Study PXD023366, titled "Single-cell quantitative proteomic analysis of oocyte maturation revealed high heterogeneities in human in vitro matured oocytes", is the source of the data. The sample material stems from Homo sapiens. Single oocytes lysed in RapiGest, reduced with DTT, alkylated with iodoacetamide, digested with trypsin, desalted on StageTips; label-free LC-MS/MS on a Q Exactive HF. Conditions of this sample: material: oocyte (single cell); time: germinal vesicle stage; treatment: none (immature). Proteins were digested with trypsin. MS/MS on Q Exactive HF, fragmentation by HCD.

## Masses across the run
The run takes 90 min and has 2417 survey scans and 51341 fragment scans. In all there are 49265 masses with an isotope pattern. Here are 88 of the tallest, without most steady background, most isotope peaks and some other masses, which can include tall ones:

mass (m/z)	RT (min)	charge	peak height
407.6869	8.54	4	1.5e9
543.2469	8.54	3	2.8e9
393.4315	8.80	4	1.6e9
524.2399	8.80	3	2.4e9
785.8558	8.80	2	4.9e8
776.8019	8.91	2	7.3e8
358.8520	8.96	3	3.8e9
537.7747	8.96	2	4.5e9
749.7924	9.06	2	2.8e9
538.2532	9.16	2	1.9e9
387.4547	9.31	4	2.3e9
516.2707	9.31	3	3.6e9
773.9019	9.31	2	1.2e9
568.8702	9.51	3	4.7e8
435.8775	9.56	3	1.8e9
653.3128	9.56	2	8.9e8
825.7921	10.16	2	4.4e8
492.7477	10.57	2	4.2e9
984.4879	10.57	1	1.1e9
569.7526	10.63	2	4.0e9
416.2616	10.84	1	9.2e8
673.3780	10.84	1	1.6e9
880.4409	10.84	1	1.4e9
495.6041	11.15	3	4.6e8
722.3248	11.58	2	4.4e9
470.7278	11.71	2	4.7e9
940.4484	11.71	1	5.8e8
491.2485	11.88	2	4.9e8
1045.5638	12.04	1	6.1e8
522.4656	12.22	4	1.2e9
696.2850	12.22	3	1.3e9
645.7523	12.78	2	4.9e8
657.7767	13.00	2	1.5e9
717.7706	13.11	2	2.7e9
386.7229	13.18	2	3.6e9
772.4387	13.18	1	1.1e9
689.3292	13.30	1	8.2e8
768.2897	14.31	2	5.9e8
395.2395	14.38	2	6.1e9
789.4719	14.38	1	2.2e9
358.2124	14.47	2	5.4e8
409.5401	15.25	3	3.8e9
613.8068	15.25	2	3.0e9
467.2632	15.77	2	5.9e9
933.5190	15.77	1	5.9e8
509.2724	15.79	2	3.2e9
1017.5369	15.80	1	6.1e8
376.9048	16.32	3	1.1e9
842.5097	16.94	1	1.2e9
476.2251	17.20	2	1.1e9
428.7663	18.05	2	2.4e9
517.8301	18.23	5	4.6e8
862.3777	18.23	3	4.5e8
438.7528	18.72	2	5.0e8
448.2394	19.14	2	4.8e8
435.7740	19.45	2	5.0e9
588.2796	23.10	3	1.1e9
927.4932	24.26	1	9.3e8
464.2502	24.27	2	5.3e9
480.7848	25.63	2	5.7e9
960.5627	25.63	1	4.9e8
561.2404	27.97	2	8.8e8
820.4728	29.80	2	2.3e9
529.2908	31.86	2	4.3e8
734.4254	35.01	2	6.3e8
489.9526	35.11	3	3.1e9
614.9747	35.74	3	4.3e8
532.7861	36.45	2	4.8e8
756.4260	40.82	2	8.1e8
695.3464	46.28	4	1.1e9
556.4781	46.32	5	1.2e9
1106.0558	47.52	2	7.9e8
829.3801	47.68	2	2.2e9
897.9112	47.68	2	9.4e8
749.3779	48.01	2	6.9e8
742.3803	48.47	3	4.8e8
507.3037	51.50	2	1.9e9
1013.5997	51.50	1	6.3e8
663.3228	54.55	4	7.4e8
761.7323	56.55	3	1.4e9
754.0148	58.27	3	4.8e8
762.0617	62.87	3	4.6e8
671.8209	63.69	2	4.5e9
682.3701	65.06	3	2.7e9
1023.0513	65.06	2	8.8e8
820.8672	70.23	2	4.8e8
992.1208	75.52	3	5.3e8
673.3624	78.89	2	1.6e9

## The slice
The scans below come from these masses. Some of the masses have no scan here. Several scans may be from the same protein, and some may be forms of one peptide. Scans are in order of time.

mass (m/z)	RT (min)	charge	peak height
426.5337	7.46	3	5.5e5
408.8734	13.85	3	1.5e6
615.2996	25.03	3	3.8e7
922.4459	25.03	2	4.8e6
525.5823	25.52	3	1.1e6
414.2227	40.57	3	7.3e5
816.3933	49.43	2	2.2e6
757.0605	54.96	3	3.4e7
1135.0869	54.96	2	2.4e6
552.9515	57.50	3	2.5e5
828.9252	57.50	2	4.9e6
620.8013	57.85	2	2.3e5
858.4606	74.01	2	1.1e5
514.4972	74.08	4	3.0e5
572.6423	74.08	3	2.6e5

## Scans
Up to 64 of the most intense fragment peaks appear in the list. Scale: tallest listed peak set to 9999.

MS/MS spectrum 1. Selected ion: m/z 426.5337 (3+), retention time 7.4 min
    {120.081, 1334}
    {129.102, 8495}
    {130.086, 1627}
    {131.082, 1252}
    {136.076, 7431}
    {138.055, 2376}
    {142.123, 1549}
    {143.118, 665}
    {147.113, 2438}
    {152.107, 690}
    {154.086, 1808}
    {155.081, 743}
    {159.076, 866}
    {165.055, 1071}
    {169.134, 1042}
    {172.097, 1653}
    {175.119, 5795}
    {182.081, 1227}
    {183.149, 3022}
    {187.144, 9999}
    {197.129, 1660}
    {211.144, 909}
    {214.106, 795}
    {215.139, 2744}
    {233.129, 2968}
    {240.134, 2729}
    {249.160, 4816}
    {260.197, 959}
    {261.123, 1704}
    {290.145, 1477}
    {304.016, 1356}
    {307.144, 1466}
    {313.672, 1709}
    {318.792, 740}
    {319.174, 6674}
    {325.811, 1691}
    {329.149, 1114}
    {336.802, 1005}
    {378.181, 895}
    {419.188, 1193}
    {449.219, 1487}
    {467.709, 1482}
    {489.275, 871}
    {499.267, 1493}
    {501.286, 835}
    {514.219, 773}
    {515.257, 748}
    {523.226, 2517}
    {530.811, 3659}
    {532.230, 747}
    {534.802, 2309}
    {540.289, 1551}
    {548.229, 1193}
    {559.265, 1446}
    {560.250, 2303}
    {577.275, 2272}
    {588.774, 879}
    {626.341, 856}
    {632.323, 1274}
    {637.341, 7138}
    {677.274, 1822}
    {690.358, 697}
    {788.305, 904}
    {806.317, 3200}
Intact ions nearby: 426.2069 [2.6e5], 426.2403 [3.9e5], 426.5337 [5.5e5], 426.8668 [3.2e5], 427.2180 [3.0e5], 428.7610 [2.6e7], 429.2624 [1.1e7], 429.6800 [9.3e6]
Matched peaks: {"y1": 175.119, "y2": 290.145, "y3": 419.188, "y4": 548.229, "y5": 677.274, "y6": 806.317, "y7++": 467.709, "y8++": 532.230, "y9++": 588.774, "b2": 215.139, "y6-H2O": 788.305, "y8-H2O++": 523.226, "b2-H2O": 197.129, "a2": 187.144}
Proposed peptides:
1. TLEKEEEEDR: 99%

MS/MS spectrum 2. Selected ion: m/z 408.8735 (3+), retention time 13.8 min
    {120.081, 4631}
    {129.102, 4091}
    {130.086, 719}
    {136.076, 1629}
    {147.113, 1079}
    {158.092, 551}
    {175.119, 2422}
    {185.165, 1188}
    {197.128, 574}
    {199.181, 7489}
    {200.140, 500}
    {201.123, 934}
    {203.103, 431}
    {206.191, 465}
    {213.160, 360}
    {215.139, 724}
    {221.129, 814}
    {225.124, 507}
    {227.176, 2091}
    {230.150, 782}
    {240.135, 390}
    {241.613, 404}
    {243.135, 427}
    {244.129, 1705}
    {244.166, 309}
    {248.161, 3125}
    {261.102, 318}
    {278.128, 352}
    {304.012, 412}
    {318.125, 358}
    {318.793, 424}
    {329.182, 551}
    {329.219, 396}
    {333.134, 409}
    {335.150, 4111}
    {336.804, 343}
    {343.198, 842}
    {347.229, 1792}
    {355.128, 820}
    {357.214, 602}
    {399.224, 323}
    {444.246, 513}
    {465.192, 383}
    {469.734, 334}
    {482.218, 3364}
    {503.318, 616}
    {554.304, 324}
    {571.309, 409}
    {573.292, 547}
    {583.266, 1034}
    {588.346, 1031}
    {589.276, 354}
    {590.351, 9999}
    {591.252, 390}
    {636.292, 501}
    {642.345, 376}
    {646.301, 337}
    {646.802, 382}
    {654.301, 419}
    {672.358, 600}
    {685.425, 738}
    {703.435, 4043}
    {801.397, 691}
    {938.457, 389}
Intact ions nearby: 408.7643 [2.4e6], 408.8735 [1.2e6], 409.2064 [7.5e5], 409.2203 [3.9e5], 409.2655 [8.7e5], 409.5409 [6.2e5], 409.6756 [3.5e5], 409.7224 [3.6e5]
Matched peaks: {"y1": 175.119, "y2": 278.128, "y3": 335.150, "y4": 482.218, "y4++": 241.613, "y5": 583.266, "y6": 654.301, "b2": 200.140, "b3": 329.182, "b5": 571.309, "b6": 642.345, "y1-NH3": 158.092, "y2-NH3": 261.102, "y3-NH3": 318.125, "y4-NH3": 465.192, "y6-H2O": 636.292, "imm. F": 120.081}
Proposed peptides:
1. AKELEATFGCR: 99%

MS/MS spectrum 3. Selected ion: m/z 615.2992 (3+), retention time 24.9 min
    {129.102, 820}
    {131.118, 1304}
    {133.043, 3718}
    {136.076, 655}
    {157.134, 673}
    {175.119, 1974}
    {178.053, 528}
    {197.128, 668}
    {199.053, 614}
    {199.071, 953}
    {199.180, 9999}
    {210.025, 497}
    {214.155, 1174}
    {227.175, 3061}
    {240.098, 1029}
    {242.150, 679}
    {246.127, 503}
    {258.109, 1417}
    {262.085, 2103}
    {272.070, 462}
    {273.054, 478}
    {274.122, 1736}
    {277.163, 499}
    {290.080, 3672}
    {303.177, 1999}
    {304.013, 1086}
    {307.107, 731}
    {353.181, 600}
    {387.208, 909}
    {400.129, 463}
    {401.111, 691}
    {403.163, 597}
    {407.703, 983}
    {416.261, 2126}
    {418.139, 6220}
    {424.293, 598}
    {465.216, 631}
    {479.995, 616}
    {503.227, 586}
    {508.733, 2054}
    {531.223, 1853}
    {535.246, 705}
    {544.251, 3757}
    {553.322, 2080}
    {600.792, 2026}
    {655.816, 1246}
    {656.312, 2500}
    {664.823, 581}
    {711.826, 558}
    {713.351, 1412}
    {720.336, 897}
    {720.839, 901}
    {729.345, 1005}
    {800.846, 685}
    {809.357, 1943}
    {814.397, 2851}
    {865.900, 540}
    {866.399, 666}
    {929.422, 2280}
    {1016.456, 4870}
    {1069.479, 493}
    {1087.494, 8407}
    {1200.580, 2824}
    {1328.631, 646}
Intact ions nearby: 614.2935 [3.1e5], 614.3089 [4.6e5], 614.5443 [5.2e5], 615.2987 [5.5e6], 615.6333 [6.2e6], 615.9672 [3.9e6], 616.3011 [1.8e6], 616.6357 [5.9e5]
Matched peaks: {"y1": 175.119, "y2": 303.177, "y3": 416.261, "y4": 553.322, "y4++": 277.163, "y5": 713.351, "y6": 814.397, "y6++": 407.703, "y7": 929.422, "y7++": 465.216, "y8": 1016.456, "y8++": 508.733, "y9": 1087.494, "y9++": 544.251, "y10": 1200.580, "y10++": 600.792, "y11": 1328.631, "y11++": 664.823, "y12++": 729.345, "y13++": 809.357, "y14++": 865.900, "b2": 227.175, "b3": 387.208, "y9-H2O": 1069.479, "y9-H2O++": 535.246, "y11-H2O++": 655.816, "y11-NH3++": 656.312, "y12-H2O++": 720.336, "y13-NH3++": 800.846, "a2": 199.180, "internal QI-CO": 214.155, "internal EQ-H2O": 240.098, "internal QI": 242.150, "internal LC[Carbamidomethyl]-CO": 246.127, "internal EQ": 258.109, "internal TC[Carbamidomethyl]": 262.085, "internal C[Carbamidomethyl]E-H2O": 272.070, "internal LC[Carbamidomethyl]": 274.122, "internal C[Carbamidomethyl]E": 290.080, "internal C[Carbamidomethyl]EQ-H2O": 400.129, "internal LC[Carbamidomethyl]E": 403.163, "internal C[Carbamidomethyl]EQ": 418.139, "internal LC[Carbamidomethyl]EQ": 531.223, "imm. C(cam)": 133.043, "y12-H2O++ 13C": 720.839, "y14++ 13C": 866.399}
Proposed peptides:
1. ILC[Carbamidomethyl]EQIASDTC[Carbamidomethyl]HLQR: 99%

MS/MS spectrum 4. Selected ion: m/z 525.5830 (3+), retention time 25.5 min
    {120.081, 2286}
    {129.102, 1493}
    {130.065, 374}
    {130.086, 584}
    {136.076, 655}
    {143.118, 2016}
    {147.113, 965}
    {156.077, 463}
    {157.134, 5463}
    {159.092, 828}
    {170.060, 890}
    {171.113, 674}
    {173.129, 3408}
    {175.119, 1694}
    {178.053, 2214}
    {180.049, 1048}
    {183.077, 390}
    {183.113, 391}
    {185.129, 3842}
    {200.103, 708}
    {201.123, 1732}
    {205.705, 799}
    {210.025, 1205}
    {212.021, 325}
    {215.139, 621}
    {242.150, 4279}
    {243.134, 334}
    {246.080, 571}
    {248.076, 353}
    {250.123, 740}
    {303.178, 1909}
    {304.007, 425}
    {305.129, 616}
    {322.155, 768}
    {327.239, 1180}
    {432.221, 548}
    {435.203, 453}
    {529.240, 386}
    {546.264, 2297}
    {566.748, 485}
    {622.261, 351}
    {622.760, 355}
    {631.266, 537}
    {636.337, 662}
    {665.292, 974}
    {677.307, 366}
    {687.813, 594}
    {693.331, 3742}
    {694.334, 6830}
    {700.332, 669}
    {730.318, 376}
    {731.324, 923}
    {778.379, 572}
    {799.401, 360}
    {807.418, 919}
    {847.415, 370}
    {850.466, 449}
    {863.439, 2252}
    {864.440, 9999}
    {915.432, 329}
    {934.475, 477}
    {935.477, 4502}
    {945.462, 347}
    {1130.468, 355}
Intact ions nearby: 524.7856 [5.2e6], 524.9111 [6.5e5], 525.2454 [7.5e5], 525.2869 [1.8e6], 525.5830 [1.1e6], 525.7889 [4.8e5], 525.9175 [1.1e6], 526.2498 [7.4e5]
Matched peaks: {"y1": 147.113, "y2": 250.123, "y4": 435.203, "y6": 665.292, "y7": 778.379, "y8": 915.432, "y10++": 566.748, "y11++": 631.266, "y12++": 687.813, "y13++": 731.324, "b2": 201.123, "y1-H2O": 129.102, "y1-NH3": 130.086, "y11-H2O++": 622.261, "y11-NH3++": 622.760, "b2-H2O": 183.113, "a2": 173.129}
Proposed peptides:
1. LSLENCHLTEANCK: 99%

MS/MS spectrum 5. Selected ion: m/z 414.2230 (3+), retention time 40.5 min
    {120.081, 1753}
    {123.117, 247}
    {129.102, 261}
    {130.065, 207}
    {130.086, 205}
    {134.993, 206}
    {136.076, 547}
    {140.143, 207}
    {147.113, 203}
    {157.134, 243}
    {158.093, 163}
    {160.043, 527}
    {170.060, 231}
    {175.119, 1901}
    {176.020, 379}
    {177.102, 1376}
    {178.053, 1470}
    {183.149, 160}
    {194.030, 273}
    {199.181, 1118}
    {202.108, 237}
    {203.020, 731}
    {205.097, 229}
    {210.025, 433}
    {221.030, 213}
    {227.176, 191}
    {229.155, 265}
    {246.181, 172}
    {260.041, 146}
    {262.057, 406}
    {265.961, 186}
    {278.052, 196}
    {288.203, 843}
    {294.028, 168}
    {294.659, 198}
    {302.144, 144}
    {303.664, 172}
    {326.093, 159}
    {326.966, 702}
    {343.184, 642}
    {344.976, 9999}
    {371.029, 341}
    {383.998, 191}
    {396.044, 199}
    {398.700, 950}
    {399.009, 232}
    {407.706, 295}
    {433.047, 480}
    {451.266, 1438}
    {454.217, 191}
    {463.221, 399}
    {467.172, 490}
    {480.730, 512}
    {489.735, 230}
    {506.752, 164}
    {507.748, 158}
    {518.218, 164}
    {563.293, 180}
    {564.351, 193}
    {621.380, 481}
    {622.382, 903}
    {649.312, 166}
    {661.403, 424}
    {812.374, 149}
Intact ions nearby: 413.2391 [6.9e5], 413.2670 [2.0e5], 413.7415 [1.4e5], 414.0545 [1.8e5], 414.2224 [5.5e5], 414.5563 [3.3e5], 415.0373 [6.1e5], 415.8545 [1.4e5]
Matched peaks: {"y1": 175.119, "y2": 288.203, "y3": 451.266, "y4": 564.351, "y5": 661.403, "y6++": 407.706, "y8++": 507.748, "b2": 227.176, "y1-NH3": 158.093, "y6-H2O++": 398.700, "y7-H2O++": 463.221, "a2": 199.181, "internal LAEE[Cation:Al]": 467.172, "imm. Y": 136.076}
Proposed peptides:
1. ILAEEPIYIR, carrying an aluminium ion in place of three protons (+23.958 Da) at an undetermined site: 90%

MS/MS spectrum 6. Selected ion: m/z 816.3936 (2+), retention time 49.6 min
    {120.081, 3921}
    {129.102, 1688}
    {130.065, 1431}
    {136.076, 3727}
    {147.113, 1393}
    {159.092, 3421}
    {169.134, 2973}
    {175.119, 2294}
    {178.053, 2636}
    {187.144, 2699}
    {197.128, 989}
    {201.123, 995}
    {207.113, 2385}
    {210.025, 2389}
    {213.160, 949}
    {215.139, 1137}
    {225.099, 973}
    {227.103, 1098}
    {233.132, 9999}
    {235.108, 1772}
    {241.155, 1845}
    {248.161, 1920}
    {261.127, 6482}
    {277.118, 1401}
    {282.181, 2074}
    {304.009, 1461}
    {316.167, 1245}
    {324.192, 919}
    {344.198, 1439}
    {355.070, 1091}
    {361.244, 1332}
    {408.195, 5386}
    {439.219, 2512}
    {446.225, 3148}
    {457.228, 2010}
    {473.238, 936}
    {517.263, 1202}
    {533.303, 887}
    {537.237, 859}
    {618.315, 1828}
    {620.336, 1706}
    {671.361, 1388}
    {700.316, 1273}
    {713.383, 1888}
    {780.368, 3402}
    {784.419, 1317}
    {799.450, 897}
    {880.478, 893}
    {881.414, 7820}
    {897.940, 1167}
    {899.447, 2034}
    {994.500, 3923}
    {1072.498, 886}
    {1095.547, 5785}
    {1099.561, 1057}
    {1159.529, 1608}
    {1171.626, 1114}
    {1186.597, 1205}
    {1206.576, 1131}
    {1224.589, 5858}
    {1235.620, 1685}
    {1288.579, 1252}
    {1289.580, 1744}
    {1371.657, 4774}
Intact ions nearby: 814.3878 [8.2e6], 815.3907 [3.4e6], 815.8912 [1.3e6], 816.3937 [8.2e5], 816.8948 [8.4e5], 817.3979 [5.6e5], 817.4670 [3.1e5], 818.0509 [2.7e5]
Matched peaks: {"y1": 175.119, "y5": 533.303, "y6": 620.336, "y7": 780.368, "y8": 881.414, "y9": 994.500, "y10": 1095.547, "y11": 1224.589, "y12": 1371.657, "b2": 261.127, "b3": 408.195, "b4": 537.237, "y11-H2O": 1206.576, "b2-CH4SO": 197.128, "b3-CH4SO": 344.198, "b4-CH4SO": 473.238, "a2": 233.132, "internal TL-CO": 187.144, "internal TL": 215.139, "internal FE": 277.118, "imm. F": 120.081}
Proposed peptides:
1. M[Oxidation]LFETLTC[Carbamidomethyl]SSGTLR: 99%
Likely co-fragmented peptide: LSVFSTVDAPVAPSDK (2+, m/z 816.93): y1 147.113, b2 201.123, y4 446.225, y5 517.263, y7 713.383, y8 784.419, y9 899.447, y11 1099.561, y12 1186.597

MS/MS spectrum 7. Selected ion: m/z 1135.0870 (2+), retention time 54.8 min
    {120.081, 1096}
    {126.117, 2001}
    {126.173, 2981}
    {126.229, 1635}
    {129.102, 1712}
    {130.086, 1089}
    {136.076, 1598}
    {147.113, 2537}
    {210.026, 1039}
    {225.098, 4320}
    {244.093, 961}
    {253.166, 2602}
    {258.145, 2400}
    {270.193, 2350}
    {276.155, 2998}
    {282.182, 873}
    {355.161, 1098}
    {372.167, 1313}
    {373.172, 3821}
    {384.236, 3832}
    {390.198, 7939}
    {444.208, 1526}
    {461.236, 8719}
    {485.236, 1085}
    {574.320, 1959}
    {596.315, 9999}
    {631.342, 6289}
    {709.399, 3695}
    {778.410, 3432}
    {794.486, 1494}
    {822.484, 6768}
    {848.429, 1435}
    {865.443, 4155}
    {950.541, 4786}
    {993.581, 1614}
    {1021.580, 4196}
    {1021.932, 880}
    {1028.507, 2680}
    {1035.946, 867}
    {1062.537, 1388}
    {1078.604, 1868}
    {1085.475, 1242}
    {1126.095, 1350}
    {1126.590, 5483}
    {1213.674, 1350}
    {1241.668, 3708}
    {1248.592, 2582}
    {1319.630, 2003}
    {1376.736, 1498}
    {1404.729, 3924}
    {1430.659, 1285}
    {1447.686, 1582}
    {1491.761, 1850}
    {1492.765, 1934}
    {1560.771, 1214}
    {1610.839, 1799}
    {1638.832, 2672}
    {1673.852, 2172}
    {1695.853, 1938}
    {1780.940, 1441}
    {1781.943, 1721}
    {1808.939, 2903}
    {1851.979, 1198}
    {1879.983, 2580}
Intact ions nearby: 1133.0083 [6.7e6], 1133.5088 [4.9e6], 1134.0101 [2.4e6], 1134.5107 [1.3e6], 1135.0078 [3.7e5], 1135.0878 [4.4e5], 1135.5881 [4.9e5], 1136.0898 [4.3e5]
Matched peaks: {"y1": 147.113, "y2": 276.155, "y3": 390.198, "y4": 461.236, "y5": 574.320, "y6": 631.342, "y7": 778.410, "y8": 865.443, "y9": 1028.507, "y11": 1248.592, "y12": 1319.630, "y13": 1447.686, "y14": 1560.771, "y15": 1673.852, "b2": 270.193, "b3": 384.236, "b5": 596.315, "b6": 709.399, "b7": 822.484, "b8": 950.541, "b9": 1021.580, "b10": 1078.604, "b11": 1241.668, "b12": 1404.729, "b13": 1491.761, "b14": 1638.832, "b15": 1695.853, "b15++": 848.429, "b16": 1808.939, "b17": 1879.983, "y1-H2O": 129.102, "y1-NH3": 130.086, "y2-H2O": 258.145, "y3-NH3": 373.172, "y4-NH3": 444.208, "y13-NH3": 1430.659, "b2-NH3": 253.166, "a7": 794.486, "a9": 993.581, "a11": 1213.674, "a12": 1376.736, "a14": 1610.839, "a16": 1780.940, "a17": 1851.979, "internal NE": 244.093, "imm. F": 120.081, "imm. Y": 136.076, "b13 13C": 1492.765, "a16 13C": 1781.943}
Proposed peptides:
1. LRNPDLIQAGYYSFGLANEK: 99%

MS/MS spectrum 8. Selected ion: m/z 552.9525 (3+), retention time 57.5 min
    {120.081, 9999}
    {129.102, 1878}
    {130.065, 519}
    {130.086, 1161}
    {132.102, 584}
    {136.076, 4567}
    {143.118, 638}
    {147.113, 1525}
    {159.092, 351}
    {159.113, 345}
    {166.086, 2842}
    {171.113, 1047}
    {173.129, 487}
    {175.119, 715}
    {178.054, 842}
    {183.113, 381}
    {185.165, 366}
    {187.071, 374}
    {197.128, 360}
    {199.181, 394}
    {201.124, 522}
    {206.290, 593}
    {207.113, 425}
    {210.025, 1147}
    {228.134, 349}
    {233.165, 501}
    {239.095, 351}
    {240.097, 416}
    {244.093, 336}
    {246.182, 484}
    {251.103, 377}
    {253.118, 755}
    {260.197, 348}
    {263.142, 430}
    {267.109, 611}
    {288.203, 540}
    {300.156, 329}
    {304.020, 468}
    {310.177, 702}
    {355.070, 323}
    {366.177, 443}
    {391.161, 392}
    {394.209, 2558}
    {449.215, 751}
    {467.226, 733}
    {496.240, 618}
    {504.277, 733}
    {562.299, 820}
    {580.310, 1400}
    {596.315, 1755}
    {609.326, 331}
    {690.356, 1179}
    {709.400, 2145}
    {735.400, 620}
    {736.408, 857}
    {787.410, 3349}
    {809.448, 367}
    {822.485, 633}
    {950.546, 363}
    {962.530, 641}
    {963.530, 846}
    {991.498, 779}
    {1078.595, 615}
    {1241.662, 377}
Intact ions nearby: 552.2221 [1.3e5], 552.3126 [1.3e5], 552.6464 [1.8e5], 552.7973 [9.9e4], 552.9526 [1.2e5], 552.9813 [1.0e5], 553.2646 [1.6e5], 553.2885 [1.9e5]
Against scan 7, the neutral mass is about 612.32 Da lighter. The peaks in common include scan 7's b5, b6, b7, b8, b10 and b11. Moved by the same mass: scan 7's y7 to 166.086 (y1 here), y8 to 253.118 (y2 here).
Matched peaks: {"y1": 166.086, "y2": 253.118, "b5": 596.315, "b6": 709.400, "b7": 822.485, "b8": 950.546, "b10": 1078.595, "b11": 1241.662, "imm. F": 120.081, "imm. Y": 136.076}
Proposed peptides:
1. LRNPDLIQAGYYSF: 99%

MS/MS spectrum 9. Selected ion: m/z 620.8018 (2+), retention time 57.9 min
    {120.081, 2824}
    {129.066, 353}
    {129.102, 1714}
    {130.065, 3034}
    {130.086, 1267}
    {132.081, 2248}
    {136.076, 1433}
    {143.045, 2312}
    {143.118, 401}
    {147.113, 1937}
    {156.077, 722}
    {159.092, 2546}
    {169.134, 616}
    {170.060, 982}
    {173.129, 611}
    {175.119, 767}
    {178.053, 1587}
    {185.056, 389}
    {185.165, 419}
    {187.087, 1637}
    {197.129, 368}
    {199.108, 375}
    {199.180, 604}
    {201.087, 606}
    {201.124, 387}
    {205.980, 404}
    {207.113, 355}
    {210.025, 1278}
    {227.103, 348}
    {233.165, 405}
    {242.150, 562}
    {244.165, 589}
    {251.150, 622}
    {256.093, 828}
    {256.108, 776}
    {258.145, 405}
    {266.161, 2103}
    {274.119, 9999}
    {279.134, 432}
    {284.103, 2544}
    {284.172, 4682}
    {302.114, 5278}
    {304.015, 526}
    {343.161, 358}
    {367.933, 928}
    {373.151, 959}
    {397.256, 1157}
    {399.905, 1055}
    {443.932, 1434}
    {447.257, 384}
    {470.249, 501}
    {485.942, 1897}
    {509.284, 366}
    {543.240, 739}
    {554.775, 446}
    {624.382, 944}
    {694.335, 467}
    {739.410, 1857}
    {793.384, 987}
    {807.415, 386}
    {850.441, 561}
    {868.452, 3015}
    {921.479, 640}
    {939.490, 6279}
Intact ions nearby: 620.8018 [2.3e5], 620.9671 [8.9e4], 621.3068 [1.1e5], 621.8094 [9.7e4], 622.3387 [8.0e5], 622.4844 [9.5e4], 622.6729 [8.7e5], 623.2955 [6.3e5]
Matched peaks: {"y1": 147.113, "y2": 284.172, "y3": 397.256, "y5": 624.382, "y6": 739.410, "y7": 868.452, "y8": 939.490, "y8++": 470.249, "b2": 302.114, "b3": 373.151, "y1-H2O": 129.102, "y1-NH3": 130.086, "y2-H2O": 266.161, "y7-H2O": 850.441, "y8-H2O": 921.479, "y9-NH3++": 554.775, "b2-H2O": 284.103, "a2": 274.119, "internal AE": 201.087, "internal IH": 251.150, "internal DNL": 343.161, "imm. W": 159.092}
Proposed peptides:
1. DWAEDNLIHK: 99%

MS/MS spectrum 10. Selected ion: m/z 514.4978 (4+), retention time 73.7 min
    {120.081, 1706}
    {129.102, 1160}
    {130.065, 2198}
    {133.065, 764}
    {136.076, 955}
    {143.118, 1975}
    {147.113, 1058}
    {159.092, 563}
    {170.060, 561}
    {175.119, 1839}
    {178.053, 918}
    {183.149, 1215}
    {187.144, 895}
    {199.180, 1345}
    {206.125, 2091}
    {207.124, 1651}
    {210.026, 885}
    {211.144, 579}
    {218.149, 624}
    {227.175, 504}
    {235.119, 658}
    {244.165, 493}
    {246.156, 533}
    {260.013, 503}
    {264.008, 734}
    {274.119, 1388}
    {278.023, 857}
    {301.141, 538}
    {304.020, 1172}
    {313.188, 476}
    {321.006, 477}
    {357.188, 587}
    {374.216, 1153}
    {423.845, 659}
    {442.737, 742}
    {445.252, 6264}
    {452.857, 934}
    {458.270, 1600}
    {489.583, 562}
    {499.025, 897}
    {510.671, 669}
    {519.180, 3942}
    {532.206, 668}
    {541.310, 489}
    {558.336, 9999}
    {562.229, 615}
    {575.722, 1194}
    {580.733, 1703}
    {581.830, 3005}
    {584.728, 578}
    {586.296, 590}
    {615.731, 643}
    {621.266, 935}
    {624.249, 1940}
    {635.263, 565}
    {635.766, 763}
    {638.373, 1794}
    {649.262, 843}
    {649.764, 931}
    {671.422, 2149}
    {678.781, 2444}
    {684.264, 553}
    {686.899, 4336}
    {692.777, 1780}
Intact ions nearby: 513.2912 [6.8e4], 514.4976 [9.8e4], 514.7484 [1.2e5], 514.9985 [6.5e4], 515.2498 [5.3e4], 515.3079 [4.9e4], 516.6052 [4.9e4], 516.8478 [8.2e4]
Matched peaks: {"y1": 175.119, "y2": 246.156, "y3": 374.216, "y4": 445.252, "y5": 558.336, "y6": 671.422, "y10++": 586.296, "b11++": 692.777, "y3-NH3": 357.188, "y5-NH3": 541.310, "b11-NH3++": 684.264, "a2": 274.119, "internal LAQ": 313.188, "imm. W": 159.092}
Proposed peptides:
1. DWPELQDDIPHILAQAR with a calcium ion in place of two protons (+37.947 Da) (unlocalised): 40%

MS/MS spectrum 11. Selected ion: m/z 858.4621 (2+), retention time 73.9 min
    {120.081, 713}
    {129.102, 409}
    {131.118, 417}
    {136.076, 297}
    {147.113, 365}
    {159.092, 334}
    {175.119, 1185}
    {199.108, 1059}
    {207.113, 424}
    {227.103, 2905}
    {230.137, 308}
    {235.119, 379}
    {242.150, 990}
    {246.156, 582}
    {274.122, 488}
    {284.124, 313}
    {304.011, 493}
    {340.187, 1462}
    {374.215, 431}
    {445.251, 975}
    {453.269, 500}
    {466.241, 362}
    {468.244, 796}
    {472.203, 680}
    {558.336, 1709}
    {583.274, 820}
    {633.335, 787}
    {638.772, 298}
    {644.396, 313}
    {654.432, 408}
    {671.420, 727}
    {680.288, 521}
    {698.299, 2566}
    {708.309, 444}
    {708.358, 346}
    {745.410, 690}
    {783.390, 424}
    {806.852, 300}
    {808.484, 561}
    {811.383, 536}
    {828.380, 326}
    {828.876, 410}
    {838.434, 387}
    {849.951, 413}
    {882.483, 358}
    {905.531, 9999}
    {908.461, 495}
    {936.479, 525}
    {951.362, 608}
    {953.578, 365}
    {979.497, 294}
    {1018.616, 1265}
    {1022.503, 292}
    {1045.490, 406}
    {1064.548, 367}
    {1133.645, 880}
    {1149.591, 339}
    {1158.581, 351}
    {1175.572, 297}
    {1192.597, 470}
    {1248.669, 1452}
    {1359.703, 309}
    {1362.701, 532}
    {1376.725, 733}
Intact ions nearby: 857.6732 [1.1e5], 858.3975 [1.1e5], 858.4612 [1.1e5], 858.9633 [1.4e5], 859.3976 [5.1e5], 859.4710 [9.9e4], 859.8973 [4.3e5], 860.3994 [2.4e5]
Matched peaks: {"y1": 175.119, "y2": 246.156, "y3": 374.215, "y4": 445.251, "y5": 558.336, "y6": 671.420, "y7": 808.484, "y8": 905.531, "y8++": 453.269, "y9": 1018.616, "y10": 1133.645, "y11": 1248.669, "y12": 1376.725, "y13++": 745.410, "b2": 227.103, "b3": 340.187, "b4": 468.244, "b5": 583.274, "b6": 698.299, "b7": 811.383, "b9": 1045.490, "b10": 1158.581, "y12-NH3": 1359.703, "b6-H2O": 680.288, "a2": 199.108, "a7": 783.390, "precursor-NH3++": 849.951, "internal PH": 235.119, "internal LQ": 242.150, "internal LQDD": 472.203}
Proposed peptides:
1. PELQDDIPHILAQAR: 99%

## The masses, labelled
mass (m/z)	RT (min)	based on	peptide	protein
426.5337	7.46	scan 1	TLEKEEEEDR	NLRP2
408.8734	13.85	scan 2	AKELEATFGCR	NLRP2 (or a close relative)
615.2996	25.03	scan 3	ILC[Carbamidomethyl]EQIASDTC[Carbamidomethyl]HLQR	NLRP2
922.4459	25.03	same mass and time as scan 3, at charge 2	ILC[Carbamidomethyl]EQIASDTC[Carbamidomethyl]HLQR	NLRP2
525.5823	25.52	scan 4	LSLENCHLTEANCK	NLRP2
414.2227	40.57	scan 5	ILAEEPIYIR + an aluminium ion in place of three protons (+23.958 Da) (site open)	NLRP2
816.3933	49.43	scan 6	M[Oxidation]LFETLTC[Carbamidomethyl]SSGTLR	NLRP2
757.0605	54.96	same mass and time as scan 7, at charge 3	LRNPDLIQAGYYSFGLANEK	NLRP2
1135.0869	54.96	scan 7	LRNPDLIQAGYYSFGLANEK	NLRP2
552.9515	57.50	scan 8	LRNPDLIQAGYYSF	NLRP2
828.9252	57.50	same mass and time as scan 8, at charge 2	LRNPDLIQAGYYSF	NLRP2
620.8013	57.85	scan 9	DWAEDNLIHK	NLRP2
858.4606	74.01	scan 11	PELQDDIPHILAQAR	NLRP2
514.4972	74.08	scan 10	DWPELQDDIPHILAQAR + a calcium ion in place of two protons (+37.947 Da) (site open) (only a guess)	NLRP2, if the peptide is right
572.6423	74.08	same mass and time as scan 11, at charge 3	PELQDDIPHILAQAR	NLRP2

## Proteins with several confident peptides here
- Scans 1, 2, 3, 4, 5, 6, 7, 8, 9 and 11: 10 peptides of NACHT, LRR and PYD domains-containing protein 2 (NLRP2, Q9NX02). These scans cover residues 229-238, 267-281, 346-355, 516-525, 545-564, 566-576, 718-732, 845-858 and 1001-1014 of its 1062 residues. 1 of the peptides could also come from a close relative. Scan 10 may belong here too.